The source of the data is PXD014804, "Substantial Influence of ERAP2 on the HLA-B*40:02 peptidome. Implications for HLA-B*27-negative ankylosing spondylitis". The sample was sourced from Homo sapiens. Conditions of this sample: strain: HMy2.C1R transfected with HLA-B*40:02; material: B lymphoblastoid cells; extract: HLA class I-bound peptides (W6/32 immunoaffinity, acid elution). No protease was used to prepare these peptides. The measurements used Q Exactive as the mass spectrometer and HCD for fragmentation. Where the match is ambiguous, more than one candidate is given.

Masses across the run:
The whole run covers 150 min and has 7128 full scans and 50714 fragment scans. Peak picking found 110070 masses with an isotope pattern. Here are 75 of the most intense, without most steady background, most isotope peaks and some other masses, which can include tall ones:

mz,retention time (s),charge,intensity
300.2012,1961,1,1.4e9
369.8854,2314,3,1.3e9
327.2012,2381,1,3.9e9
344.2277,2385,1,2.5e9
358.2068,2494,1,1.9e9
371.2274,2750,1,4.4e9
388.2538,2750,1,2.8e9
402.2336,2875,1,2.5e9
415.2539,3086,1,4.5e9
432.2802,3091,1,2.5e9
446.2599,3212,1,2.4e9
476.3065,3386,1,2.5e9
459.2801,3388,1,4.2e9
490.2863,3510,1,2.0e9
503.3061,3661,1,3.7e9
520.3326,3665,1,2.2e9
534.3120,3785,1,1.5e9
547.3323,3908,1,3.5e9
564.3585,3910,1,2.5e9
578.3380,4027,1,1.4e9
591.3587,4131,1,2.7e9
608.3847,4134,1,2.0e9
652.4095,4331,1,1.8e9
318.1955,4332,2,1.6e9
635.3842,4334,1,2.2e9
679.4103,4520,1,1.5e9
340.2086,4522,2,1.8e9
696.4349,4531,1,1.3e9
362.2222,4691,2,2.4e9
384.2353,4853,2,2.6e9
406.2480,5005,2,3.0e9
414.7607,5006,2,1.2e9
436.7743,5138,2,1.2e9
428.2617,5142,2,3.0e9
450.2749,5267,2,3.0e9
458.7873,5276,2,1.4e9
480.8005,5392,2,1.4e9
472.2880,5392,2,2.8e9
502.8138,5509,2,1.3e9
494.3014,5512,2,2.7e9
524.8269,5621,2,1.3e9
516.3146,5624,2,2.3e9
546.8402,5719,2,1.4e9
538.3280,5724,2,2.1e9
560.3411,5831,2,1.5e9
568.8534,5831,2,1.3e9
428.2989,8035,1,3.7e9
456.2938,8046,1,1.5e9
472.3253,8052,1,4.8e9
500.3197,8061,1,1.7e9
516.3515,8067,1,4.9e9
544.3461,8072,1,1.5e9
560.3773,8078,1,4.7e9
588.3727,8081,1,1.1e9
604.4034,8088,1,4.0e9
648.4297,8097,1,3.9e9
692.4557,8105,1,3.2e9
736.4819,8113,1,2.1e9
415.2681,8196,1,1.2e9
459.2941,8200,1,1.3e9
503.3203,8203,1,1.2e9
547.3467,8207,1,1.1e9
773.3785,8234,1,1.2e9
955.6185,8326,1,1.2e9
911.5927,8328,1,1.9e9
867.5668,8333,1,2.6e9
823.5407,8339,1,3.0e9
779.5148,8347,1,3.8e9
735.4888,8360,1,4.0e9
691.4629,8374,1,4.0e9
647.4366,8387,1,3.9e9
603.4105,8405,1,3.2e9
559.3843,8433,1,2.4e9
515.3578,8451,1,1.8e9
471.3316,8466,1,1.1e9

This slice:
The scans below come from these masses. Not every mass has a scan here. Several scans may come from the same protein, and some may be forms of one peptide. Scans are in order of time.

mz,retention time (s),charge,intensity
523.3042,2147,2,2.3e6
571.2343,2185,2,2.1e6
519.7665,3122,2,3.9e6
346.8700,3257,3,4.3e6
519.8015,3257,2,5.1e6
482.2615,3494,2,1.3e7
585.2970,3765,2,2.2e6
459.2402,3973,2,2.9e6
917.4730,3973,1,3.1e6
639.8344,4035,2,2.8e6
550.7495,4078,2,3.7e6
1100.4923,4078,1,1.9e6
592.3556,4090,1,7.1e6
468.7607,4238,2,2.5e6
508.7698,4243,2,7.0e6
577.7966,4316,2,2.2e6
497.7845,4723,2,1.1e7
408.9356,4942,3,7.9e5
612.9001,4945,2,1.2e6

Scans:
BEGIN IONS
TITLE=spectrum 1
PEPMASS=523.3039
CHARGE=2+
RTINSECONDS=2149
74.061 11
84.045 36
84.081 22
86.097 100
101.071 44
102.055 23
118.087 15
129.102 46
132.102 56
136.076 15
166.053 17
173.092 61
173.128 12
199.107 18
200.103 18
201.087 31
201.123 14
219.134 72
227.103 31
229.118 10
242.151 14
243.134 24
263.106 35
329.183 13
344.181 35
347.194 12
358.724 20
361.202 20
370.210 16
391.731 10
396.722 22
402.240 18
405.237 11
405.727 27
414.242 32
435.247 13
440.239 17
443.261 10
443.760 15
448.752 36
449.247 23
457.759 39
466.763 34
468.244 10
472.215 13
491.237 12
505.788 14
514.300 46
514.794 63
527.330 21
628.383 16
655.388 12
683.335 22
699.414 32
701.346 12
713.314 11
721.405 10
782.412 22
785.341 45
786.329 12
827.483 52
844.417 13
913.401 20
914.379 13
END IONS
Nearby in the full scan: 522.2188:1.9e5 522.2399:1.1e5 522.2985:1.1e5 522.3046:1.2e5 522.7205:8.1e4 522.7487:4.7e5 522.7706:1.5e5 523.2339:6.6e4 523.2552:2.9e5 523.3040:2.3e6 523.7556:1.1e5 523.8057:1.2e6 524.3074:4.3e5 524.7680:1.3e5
Marked peaks:
m/z 86.097: immonium L/I
m/z 219.134: y2
m/z 514.794: precursor-NH3(2+)
m/z 173.092: int TA
m/z 132.102: y1
m/z 827.483: b7
m/z 514.300: precursor-H2O(2+)
m/z 101.071: immonium Q
m/z 457.759: b8(2+)
m/z 84.045: immonium E-H2O
m/z 448.752: b8-H2O(2+)
m/z 414.242: b3
m/z 699.414: b6
m/z 405.727: b7-NH3(2+)
m/z 102.055: immonium E
m/z 449.247: b8-NH3(2+)
m/z 84.081: immonium K-NH3
m/z 527.330: b4
m/z 200.103: int AQ
m/z 628.383: b5
m/z 201.123: y2-H2O
m/z 329.183: y3-H2O
m/z 347.194: y3
m/z 74.061: immonium T
m/z 405.237: b7-H2O(2+)
Rank 1: REKITAQSI
Confidence: 99%
Source protein: DNA-dependent protein kinase catalytic subunit (PRKDC, P78527)

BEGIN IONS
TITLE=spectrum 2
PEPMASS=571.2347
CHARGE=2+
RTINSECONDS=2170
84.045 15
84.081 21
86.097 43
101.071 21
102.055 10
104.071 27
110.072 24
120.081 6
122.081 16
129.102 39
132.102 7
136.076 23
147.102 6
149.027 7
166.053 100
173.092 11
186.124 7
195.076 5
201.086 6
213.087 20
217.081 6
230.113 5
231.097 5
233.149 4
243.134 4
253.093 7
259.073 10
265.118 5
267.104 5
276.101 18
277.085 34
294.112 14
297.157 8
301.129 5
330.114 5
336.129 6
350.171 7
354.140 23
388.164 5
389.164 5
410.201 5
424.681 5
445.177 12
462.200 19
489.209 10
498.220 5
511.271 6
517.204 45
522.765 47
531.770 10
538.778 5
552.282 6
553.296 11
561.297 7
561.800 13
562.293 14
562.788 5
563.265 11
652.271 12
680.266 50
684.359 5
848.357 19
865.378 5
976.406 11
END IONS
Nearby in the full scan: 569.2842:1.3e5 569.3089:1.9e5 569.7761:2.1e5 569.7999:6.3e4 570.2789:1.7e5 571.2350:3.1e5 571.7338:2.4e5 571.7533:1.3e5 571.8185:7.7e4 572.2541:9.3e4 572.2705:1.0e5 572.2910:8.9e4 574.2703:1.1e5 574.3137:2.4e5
Marked peaks:
m/z 166.053: y1
m/z 680.266: b5
m/z 517.204: b4
m/z 277.085: y2-NH3
m/z 110.072: immonium H
m/z 136.076: immonium Y
m/z 354.140: b3
m/z 101.071: immonium Q
m/z 848.357: b7
m/z 462.200: y4
m/z 276.101: y2-H2O
m/z 84.045: immonium E-H2O
m/z 294.112: y2
m/z 652.271: a5
m/z 445.177: y4-NH3
m/z 976.406: b8
m/z 489.209: a4
m/z 102.055: immonium E
m/z 297.157: int PAQ
m/z 217.081: b2
m/z 336.129: b3-H2O
m/z 389.164: b6(2+)
m/z 301.129: int HY
m/z 230.113: y2-CH4SO
m/z 424.681: b7(2+)
Rank 1: SEHYYPAQM(+15.99)
Confidence: 99%
Source protein: FERM domain-containing protein 4A (FRMD4A, Q9P2Q2)

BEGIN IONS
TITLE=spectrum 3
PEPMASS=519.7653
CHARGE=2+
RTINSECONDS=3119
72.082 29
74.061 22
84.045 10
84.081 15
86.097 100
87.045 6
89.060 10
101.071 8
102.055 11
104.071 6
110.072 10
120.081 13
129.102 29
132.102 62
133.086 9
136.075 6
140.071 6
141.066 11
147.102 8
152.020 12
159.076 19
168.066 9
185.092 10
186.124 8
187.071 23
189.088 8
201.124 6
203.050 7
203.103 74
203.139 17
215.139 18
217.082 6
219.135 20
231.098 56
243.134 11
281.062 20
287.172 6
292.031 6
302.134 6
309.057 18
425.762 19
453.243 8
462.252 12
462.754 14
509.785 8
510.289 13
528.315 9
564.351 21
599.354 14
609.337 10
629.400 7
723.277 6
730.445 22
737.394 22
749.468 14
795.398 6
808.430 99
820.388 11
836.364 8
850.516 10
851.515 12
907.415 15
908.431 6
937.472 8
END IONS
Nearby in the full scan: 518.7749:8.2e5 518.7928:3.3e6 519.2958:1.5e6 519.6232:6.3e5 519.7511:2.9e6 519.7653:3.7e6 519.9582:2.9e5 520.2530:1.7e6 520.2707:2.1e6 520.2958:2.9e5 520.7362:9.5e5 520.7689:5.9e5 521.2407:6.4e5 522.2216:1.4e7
Marked peaks:
m/z 86.097: immonium L/I
m/z 808.430: y7
m/z 203.103: a2
m/z 132.102: y1
m/z 231.098: b2
m/z 74.061: a1
m/z 737.394: y6
m/z 219.135: y2
m/z 907.415: b8
m/z 120.081: immonium F
m/z 820.388: b7
m/z 102.055: immonium E
m/z 84.045: immonium E-H2O
m/z 609.337: y5
m/z 453.243: y4
m/z 101.071: immonium Q
m/z 937.472: y8
m/z 302.134: b3
m/z 201.124: y2-H2O
Rank 1: TEAQRFSSL
Confidence: 99%
Source protein: ATP-binding cassette sub-family G member 1 (ABCG1, P45844)

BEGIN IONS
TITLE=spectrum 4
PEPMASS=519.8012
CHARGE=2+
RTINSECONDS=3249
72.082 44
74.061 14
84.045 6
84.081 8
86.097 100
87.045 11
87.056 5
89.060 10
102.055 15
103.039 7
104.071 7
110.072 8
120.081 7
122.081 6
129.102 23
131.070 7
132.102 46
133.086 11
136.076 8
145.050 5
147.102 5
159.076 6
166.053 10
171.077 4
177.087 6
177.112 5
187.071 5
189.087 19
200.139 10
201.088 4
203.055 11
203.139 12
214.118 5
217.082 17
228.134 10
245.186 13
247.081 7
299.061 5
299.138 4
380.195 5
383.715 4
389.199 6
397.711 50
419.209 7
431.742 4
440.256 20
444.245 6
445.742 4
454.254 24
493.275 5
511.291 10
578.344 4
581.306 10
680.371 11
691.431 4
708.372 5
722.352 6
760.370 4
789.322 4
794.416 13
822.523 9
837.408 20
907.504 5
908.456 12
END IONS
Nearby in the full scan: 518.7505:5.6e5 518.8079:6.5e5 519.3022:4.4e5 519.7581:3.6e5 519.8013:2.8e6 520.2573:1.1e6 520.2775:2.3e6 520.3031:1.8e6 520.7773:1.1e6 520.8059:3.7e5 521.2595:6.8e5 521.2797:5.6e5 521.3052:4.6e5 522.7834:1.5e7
Marked peaks:
m/z 86.097: immonium L/I
m/z 397.711: b7(2+)
m/z 132.102: y1
m/z 72.082: immonium V
m/z 454.254: b8(2+)
m/z 189.087: a2
m/z 217.082: b2
m/z 102.055: immonium E
m/z 794.416: b7
m/z 245.186: y2
m/z 680.371: b6
m/z 511.291: precursor-NH3(2+)
m/z 581.306: b5
m/z 228.134: int NL
m/z 200.139: int NL-CO
m/z 822.523: y7
m/z 84.081: immonium K-NH3
m/z 110.072: immonium H
m/z 84.045: immonium E-H2O
m/z 389.199: b7-NH3(2+)
m/z 444.245: b4
m/z 907.504: b8
m/z 214.118: int VN
m/z 87.056: immonium N
m/z 445.742: b8-NH3(2+)
Rank 1: SEKVHVNLL
Confidence: 99%
Source protein: Sestrin-3 (SESN3, P58005) (or a close relative)

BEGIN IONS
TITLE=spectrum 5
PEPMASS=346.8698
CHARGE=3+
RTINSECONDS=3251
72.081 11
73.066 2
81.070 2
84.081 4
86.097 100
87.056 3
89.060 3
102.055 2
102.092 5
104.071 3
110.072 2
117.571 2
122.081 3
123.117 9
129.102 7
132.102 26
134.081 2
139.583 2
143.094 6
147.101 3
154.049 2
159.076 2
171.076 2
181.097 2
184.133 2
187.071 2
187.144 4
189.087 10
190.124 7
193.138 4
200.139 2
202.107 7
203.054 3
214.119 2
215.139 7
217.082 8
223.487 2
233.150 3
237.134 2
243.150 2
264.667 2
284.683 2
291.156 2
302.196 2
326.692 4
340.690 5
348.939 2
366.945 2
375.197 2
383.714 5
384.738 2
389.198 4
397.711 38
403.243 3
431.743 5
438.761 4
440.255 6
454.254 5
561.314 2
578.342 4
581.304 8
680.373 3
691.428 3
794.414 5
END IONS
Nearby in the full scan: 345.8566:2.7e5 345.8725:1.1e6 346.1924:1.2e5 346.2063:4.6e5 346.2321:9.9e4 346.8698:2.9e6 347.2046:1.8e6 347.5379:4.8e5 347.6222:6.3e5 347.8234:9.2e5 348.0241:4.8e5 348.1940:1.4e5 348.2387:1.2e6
Same neutral mass as scan 4, in a different charge state and at about the same time. The peaks in common include scan 4's b2, b5, b6, b7, b7(2+), b8(2+) and y1.
Marked peaks:
m/z 86.097: immonium L/I
m/z 397.711: b7(2+)
m/z 132.102: y1
m/z 72.081: immonium V
m/z 189.087: a2
m/z 217.082: b2
m/z 581.304: b5
m/z 454.254: b8(2+)
m/z 794.414: b7
m/z 340.690: b6(2+)
m/z 84.081: immonium K-NH3
m/z 389.198: b7-NH3(2+)
m/z 680.373: b6
m/z 87.056: immonium N
m/z 291.156: b5(2+)
m/z 110.072: immonium H
m/z 102.055: immonium E
m/z 214.119: int VN
m/z 237.134: int VH
Rank 1: SEKVHVNLL
Confidence: 98%
Source protein: Sestrin-3 (SESN3, P58005) (or a close relative)

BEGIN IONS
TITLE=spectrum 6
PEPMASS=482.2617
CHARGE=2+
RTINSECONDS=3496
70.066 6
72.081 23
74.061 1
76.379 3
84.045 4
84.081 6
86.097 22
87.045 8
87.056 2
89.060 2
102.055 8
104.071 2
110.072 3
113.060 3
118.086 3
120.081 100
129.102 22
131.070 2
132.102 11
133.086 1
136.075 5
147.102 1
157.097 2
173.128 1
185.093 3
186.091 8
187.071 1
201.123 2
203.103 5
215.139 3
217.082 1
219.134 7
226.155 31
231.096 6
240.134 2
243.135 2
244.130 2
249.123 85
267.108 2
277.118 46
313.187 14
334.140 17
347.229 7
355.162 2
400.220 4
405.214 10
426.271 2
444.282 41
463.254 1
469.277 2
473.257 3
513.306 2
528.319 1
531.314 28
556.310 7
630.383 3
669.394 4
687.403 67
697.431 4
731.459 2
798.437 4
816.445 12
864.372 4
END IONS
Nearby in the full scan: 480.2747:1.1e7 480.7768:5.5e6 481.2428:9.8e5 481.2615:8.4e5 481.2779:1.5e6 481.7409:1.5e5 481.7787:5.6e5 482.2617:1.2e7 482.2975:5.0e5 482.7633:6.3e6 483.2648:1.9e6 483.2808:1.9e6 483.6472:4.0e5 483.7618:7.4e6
Marked peaks:
m/z 120.081: immonium F
m/z 249.123: a2
m/z 687.403: y7
m/z 277.118: b2
m/z 444.282: y4
m/z 226.155: int PK
m/z 531.314: y5
m/z 72.081: immonium V
m/z 86.097: immonium L/I
m/z 129.102: int GV-CO
m/z 334.140: b3
m/z 313.187: int SPK
m/z 816.445: y8
m/z 132.102: y1
m/z 102.055: immonium E
m/z 347.229: y3
m/z 219.134: y2
m/z 84.081: immonium K-NH3
m/z 70.066: immonium P
m/z 798.437: y8-H2O
m/z 400.220: int SPKS
m/z 669.394: y7-H2O
m/z 84.045: immonium E-H2O
m/z 630.383: y6
m/z 185.093: int SP
m/z 473.257: precursor-H2O(2+)
m/z 426.271: y4-H2O
m/z 513.306: y5-H2O
m/z 157.097: int GV
m/z 244.130: int GVS
m/z 201.123: y2-H2O
m/z 187.071: int EG
Rank 1: FEGVSPKSL
Confidence: 99%
Source protein: DNA-dependent protein kinase catalytic subunit (PRKDC, P78527)

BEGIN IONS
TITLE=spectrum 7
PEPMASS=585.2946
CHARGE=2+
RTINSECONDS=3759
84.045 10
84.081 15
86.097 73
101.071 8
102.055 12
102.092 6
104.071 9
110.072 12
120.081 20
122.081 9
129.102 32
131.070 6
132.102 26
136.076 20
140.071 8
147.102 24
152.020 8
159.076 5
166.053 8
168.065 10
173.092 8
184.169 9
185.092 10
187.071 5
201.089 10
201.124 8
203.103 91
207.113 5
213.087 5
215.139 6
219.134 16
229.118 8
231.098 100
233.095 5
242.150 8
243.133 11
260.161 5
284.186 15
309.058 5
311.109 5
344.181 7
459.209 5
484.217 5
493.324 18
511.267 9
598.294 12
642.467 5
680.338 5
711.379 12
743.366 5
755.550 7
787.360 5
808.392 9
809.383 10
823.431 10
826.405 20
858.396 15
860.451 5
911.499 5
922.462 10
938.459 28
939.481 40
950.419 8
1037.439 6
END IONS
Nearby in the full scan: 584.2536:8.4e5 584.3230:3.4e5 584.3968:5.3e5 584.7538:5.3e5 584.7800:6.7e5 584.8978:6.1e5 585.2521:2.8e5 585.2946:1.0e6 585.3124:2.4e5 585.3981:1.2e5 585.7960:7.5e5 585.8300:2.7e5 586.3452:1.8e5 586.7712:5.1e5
Marked peaks:
m/z 231.098: b2
m/z 203.103: a2
m/z 86.097: immonium L/I
m/z 939.481: y8
m/z 132.102: y1
m/z 826.405: y7
m/z 711.379: y6
m/z 110.072: immonium H
m/z 102.055: immonium E
m/z 598.294: y5
m/z 243.133: y2-NH3
m/z 84.045: immonium E-H2O
m/z 922.462: y8-NH3
m/z 809.383: y7-NH3
m/z 808.392: y7-H2O
m/z 511.267: y4
m/z 101.071: immonium Q
m/z 242.150: y2-H2O
m/z 201.124: int LS
m/z 229.118: int LD
m/z 344.181: b3
m/z 260.161: y2
m/z 213.087: b2-H2O
m/z 459.209: b4
Rank 1: TELDLSHNQL
Confidence: 95%
Source protein: Transforming growth factor beta activator LRRC33 (NRROS, Q86YC3)
Probable co-eluting peptide: TEDGDRLYSL (2+), giving y2 219.134, b7 787.360, y7 823.431, y8 938.459, b8 950.419

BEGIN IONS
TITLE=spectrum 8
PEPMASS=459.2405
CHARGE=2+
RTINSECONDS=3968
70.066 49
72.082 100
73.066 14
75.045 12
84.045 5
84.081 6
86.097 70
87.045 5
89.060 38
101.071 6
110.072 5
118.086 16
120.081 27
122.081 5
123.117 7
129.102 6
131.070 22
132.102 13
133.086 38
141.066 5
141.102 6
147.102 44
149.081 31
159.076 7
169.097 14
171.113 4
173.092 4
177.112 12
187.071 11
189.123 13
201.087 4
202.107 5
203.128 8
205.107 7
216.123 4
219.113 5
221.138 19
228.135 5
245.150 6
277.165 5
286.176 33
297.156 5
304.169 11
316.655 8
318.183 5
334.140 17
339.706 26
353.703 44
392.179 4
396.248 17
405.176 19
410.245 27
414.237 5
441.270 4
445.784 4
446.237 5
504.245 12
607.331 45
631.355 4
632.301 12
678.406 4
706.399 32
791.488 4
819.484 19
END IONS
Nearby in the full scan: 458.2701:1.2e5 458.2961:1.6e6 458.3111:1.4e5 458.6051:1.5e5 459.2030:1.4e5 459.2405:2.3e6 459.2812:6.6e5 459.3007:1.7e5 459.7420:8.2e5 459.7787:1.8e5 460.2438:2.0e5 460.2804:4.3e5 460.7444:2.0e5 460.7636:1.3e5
Marked peaks:
m/z 72.082: immonium V
m/z 70.066: immonium P
m/z 286.176: y3
m/z 120.081: immonium F
m/z 405.176: b4
m/z 334.140: b3
m/z 118.086: y1
m/z 189.123: y2
m/z 504.245: b5
m/z 632.301: b6
m/z 187.071: b2
m/z 159.076: a2
m/z 101.071: immonium Q
m/z 414.237: y4
m/z 84.045: immonium Q-NH3
m/z 318.183: int FAV
m/z 297.156: int QPA
m/z 446.237: int FAVQ
m/z 171.113: y2-H2O
Rank 1: ADFAVQPAV
Confidence: 99%
Source protein: Coiled-coil domain-containing protein 32 (CCDC32, Q9BV29)

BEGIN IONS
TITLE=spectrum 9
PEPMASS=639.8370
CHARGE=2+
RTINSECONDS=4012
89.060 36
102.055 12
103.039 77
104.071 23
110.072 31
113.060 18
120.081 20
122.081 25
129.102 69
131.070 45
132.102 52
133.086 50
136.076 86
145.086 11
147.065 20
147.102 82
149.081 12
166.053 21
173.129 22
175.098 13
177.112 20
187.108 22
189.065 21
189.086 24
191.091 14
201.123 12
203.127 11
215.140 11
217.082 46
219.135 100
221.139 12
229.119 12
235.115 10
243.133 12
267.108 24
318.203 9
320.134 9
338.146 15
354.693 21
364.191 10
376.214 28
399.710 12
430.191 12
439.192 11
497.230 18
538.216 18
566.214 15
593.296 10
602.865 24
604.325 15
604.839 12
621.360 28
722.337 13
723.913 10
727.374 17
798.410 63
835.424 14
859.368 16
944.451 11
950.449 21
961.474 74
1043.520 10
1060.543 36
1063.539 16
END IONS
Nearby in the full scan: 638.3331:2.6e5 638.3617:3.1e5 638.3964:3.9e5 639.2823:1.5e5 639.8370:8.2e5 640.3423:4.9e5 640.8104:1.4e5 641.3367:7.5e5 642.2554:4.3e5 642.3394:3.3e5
Marked peaks:
m/z 219.135: y2
m/z 136.076: immonium Y
m/z 961.474: b8
m/z 798.410: b7
m/z 132.102: y1
m/z 1060.543: b9
m/z 727.374: b6
m/z 102.055: immonium E
m/z 399.710: b7(2+)
m/z 201.123: y2-H2O
m/z 944.451: b8-NH3
m/z 364.191: b6(2+)
m/z 1043.520: b9-NH3
m/z 318.203: y3
Rank 1: KENQNIAYVSL
Confidence: 99%
Source protein: WD repeat-containing protein 76 (WDR76, Q9H967)

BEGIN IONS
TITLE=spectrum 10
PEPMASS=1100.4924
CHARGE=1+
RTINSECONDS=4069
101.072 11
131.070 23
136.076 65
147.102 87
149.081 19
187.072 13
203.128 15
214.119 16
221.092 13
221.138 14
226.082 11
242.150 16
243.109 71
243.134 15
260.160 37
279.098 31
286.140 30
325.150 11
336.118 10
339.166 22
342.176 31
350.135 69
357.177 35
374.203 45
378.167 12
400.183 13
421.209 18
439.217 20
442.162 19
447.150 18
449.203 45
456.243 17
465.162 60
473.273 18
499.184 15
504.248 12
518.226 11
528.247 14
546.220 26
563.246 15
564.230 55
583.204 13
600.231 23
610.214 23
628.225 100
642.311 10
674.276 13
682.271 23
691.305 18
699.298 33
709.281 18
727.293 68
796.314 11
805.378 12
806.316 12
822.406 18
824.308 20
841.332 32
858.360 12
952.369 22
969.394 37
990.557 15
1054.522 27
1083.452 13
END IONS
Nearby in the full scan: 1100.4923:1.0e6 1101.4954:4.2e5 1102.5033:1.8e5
Marked peaks:
m/z 628.225: b5
m/z 350.135: int YGE
m/z 727.293: b6
m/z 136.076: immonium Y
m/z 465.162: int DYGE
m/z 374.203: y3
m/z 449.203: int YGEV
m/z 969.394: b8
m/z 260.160: y2
m/z 699.298: a6
m/z 841.332: b7
m/z 279.098: b2
m/z 342.176: int VNQ
m/z 286.140: int GEV
m/z 610.214: b5-H2O
m/z 600.231: a5
m/z 952.369: b8-NH3
m/z 824.308: b7-NH3
m/z 442.162: b3
m/z 709.281: b6-H2O
m/z 473.273: y4
m/z 822.406: y7
m/z 456.243: y4-NH3
m/z 242.150: y2-H2O
m/z 499.184: b4
m/z 400.183: int GEVN
m/z 805.378: y7-NH3
m/z 101.072: immonium Q
m/z 642.311: y6-NH3
m/z 336.118: int DYG
Rank 1: YDYGEVNQL
Confidence: 99%
Source protein: Sestrin-3 (SESN3, P58005) (or a close relative)

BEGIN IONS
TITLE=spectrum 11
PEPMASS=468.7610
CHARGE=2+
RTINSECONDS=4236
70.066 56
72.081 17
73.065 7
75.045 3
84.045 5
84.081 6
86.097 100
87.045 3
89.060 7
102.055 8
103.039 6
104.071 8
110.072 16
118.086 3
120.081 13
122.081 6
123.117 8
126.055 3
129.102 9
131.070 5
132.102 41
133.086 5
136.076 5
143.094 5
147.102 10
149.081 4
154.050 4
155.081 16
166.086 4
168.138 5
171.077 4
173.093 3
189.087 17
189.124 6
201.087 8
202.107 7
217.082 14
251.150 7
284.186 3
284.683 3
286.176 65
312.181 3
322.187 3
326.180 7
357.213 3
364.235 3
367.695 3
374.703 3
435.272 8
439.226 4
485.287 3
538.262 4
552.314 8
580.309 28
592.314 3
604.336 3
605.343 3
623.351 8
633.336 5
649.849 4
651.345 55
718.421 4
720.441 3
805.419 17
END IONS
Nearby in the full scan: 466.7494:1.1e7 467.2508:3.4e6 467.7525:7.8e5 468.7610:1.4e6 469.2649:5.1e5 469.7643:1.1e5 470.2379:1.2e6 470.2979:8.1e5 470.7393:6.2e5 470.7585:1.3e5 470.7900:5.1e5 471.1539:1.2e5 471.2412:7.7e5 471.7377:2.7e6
Marked peaks:
m/z 86.097: immonium L/I
m/z 286.176: y3
m/z 70.066: immonium P
m/z 651.345: b6
m/z 132.102: y1
m/z 580.309: b5
m/z 189.087: a2
m/z 805.419: b8
m/z 110.072: immonium H
m/z 155.081: int PG
m/z 217.082: b2
m/z 552.314: a5
m/z 623.351: a6
m/z 102.055: immonium E
m/z 435.272: int LHLA
m/z 326.180: b6(2+)
m/z 251.150: int LH
m/z 189.124: y2
m/z 633.336: b6-H2O
m/z 84.045: immonium E-H2O
m/z 322.187: int HLA
m/z 364.235: int LHL
m/z 357.213: y4
m/z 720.441: y7
m/z 374.703: b7(2+)
Rank 1: SELHLAPGL
Confidence: 98%
Source protein: Transforming growth factor beta activator LRRC33 (NRROS, Q86YC3)

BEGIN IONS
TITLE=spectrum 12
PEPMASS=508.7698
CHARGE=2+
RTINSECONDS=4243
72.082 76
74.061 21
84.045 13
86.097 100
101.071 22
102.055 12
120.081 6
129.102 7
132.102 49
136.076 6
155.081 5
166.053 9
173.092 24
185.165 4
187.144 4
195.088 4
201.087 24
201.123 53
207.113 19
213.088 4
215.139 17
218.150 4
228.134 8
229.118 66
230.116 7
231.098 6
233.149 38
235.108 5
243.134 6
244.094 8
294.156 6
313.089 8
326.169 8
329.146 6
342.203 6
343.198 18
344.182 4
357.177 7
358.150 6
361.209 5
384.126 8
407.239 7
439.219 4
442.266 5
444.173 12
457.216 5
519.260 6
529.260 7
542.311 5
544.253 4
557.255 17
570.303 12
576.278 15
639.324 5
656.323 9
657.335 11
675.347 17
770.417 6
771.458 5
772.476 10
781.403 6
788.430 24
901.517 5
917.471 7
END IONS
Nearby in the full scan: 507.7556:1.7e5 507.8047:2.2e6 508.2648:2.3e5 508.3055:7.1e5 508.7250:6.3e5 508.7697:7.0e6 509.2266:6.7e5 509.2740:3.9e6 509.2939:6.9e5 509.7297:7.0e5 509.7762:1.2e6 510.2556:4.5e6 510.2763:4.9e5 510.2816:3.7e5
Marked peaks:
m/z 86.097: immonium L/I
m/z 72.082: immonium V
m/z 229.118: b2
m/z 201.123: a2
m/z 132.102: y1
m/z 788.430: y7
m/z 675.347: y6
m/z 215.139: int EI-CO
m/z 576.278: y5
m/z 84.045: immonium E-H2O
m/z 102.055: immonium E
m/z 657.335: y6-H2O
m/z 407.239: int IVGH
m/z 917.471: y8
m/z 136.076: immonium Y
m/z 770.417: y7-H2O
m/z 342.203: b3
m/z 294.156: int VGH
m/z 358.150: int GHY
m/z 243.134: int EI
m/z 519.260: y4
m/z 457.216: int VGHY
m/z 195.088: int GH
Rank 1: VEIVGHYSL
Confidence: 80%
Alternative assignments: VELVGHYSL - 10%
The I/L forms fit the peaks equally well.
Source protein: DENN domain-containing protein 2A (DENND2A, Q9ULE3) (or a close relative)

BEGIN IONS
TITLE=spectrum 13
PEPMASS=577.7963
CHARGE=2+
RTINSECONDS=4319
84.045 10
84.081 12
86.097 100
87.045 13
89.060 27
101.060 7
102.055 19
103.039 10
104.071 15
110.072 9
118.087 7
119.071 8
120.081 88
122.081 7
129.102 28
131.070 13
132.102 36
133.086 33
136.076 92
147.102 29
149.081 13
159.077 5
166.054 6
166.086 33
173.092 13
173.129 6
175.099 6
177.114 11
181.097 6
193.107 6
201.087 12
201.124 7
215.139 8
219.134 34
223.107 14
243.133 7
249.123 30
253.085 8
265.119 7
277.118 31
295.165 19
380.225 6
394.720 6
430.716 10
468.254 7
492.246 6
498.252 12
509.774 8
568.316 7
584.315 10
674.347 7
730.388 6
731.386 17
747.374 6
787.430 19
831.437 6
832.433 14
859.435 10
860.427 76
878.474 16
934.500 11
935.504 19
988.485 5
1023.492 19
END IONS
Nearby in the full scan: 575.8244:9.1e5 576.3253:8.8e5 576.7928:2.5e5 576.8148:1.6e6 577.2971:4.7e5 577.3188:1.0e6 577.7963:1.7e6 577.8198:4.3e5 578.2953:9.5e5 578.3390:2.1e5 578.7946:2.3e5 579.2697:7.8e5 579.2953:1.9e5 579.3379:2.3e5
Marked peaks:
m/z 86.097: immonium L/I
m/z 136.076: immonium Y
m/z 120.081: immonium F
m/z 860.427: b7
m/z 132.102: y1
m/z 277.118: b2
m/z 249.123: a2
m/z 1023.492: b8
m/z 295.165: y2
m/z 102.055: immonium E
m/z 731.386: b6
m/z 878.474: y7
m/z 832.433: a7
m/z 430.716: b7(2+)
m/z 84.045: immonium E-H2O
Rank 1: FEVRAQEYL
Confidence: 98%
Source protein: DENN domain-containing protein 2A (DENND2A, Q9ULE3)

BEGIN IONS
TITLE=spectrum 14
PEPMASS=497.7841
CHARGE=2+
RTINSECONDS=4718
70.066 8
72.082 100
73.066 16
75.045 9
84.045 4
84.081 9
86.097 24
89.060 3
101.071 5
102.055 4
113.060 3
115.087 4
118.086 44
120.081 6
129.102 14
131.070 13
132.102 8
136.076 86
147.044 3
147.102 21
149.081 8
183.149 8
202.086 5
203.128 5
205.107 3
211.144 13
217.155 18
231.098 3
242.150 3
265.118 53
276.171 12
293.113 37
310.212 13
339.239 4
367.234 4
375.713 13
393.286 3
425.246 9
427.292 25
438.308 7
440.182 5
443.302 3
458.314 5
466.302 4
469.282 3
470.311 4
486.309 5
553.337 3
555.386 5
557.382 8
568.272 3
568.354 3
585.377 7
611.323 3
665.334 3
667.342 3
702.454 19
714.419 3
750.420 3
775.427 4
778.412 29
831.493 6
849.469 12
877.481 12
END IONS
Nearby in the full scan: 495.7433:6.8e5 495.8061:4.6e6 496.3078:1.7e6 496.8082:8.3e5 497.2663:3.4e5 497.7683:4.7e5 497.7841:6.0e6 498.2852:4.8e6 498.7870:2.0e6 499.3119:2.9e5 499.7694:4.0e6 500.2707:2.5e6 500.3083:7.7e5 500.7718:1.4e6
Marked peaks:
m/z 72.082: immonium V
m/z 136.076: immonium Y
m/z 265.118: a2
m/z 118.086: y1
m/z 293.113: b2
m/z 778.412: b6
m/z 427.292: y4
m/z 86.097: immonium L/I
m/z 702.454: y6
m/z 217.155: y2
m/z 310.212: int PIV
m/z 211.144: int PI
m/z 877.481: b7
m/z 276.171: int FK
m/z 84.081: immonium K-NH3
m/z 70.066: immonium P
m/z 183.149: int PI-CO
m/z 438.308: int KPIV
m/z 120.081: immonium F
m/z 831.493: y7
m/z 440.182: b3
m/z 486.309: int FKPI
m/z 555.386: y5
m/z 339.239: int KPI
m/z 84.045: immonium E-H2O
m/z 102.055: immonium E
m/z 750.420: a6
m/z 665.334: b5
m/z 568.272: b4
Rank 1: YEFKPIVV
Confidence: 99%
Source protein: Zinc finger E-box-binding homeobox 1 (ZEB1, P37275)

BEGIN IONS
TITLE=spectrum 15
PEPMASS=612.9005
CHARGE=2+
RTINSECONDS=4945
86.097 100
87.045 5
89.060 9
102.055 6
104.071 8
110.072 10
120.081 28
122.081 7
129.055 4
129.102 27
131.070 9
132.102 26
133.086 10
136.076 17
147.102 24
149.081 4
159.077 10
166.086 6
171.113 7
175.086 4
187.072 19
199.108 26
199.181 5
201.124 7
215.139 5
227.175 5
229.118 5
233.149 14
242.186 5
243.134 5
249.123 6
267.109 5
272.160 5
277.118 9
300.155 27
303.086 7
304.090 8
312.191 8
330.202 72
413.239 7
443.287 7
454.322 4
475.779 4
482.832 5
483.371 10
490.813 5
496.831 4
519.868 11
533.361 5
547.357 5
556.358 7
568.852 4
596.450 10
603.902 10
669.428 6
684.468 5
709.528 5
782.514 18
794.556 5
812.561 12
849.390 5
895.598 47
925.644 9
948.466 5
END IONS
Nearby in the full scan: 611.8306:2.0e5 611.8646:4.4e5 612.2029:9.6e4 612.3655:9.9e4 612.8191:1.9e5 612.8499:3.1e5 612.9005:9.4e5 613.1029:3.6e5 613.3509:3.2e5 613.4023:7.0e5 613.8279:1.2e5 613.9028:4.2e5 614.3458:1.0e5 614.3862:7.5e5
Marked peaks:
m/z 86.097: immonium L/I
m/z 330.202: y3
m/z 895.598: b8
m/z 300.155: b3
m/z 199.108: int PT
m/z 132.102: y1
m/z 187.072: b2
m/z 782.514: b7
m/z 233.149: y2
m/z 812.561: y7
m/z 519.868: y9(2+)
m/z 159.077: a2
m/z 925.644: y8
m/z 312.191: y3-H2O
m/z 171.113: int PT-CO
m/z 413.239: b4
m/z 443.287: y4
m/z 102.055: immonium E
m/z 669.428: b6
m/z 794.556: y7-H2O
m/z 684.468: y6
m/z 272.160: a3
m/z 199.181: int IL-CO
m/z 547.357: b10(2+)
m/z 243.134: int EI
m/z 215.139: y2-H2O
m/z 227.175: int IL
m/z 242.186: int LK
m/z 454.322: y8-H2O(2+)
m/z 496.831: b9(2+)
Rank 1: GEILKKIIPTL
Confidence: 99%
Source protein: Heterogeneous nuclear ribonucleoprotein K (HNRNPK, P61978)

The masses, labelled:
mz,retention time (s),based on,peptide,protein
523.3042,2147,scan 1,REKITAQSI,PRKDC
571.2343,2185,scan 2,SEHYYPAQM(+15.99),FRMD4A
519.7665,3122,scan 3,TEAQRFSSL,ABCG1
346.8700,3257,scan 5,SEKVHVNLL,SESN3 (or a close relative)
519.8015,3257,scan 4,SEKVHVNLL,SESN3 (or a close relative)
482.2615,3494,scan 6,FEGVSPKSL,PRKDC
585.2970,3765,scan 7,TELDLSHNQL,NRROS
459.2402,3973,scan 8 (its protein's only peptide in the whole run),ADFAVQPAV,CCDC32 (rests on one peptide)
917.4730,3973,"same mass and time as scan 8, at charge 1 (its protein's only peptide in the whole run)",ADFAVQPAV,CCDC32 (rests on one peptide)
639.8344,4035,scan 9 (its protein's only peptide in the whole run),KENQNIAYVSL,WDR76 (rests on one peptide)
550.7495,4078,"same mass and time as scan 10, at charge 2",YDYGEVNQL,SESN3 (or a close relative)
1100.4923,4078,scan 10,YDYGEVNQL,SESN3 (or a close relative)
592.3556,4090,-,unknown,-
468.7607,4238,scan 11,SELHLAPGL,NRROS
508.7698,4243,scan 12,VEIVGHYSL (I or L uncertain),DENND2A (or a close relative)
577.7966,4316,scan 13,FEVRAQEYL,DENND2A
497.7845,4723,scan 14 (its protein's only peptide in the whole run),YEFKPIVV,ZEB1 (rests on one peptide)
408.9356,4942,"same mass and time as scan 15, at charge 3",GEILKKIIPTL,HNRNPK
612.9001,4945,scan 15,GEILKKIIPTL,HNRNPK

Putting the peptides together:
- Scans 1 and 6: 2 peptides of DNA-dependent protein kinase catalytic subunit (PRKDC, P78527). These scans cover residues 683-691 and 1420-1428 of its 4128 residues.
- Scans 4, 5 and 10: 2 peptides of Sestrin-3 (SESN3, P58005). These scans cover residues 420-428 and 462-470 of its 492 residues. Each could also come from a close relative.
- Scans 7 and 11: 2 peptides of Transforming growth factor beta activator LRRC33 (NRROS, Q86YC3). These scans cover residues 379-397 of its 692 residues.
- Scans 12 and 13: 2 peptides of DENN domain-containing protein 2A (DENND2A, Q9ULE3). These scans cover residues 908-916 and 973-981 of its 1009 residues. 1 of the peptides could also come from a close relative.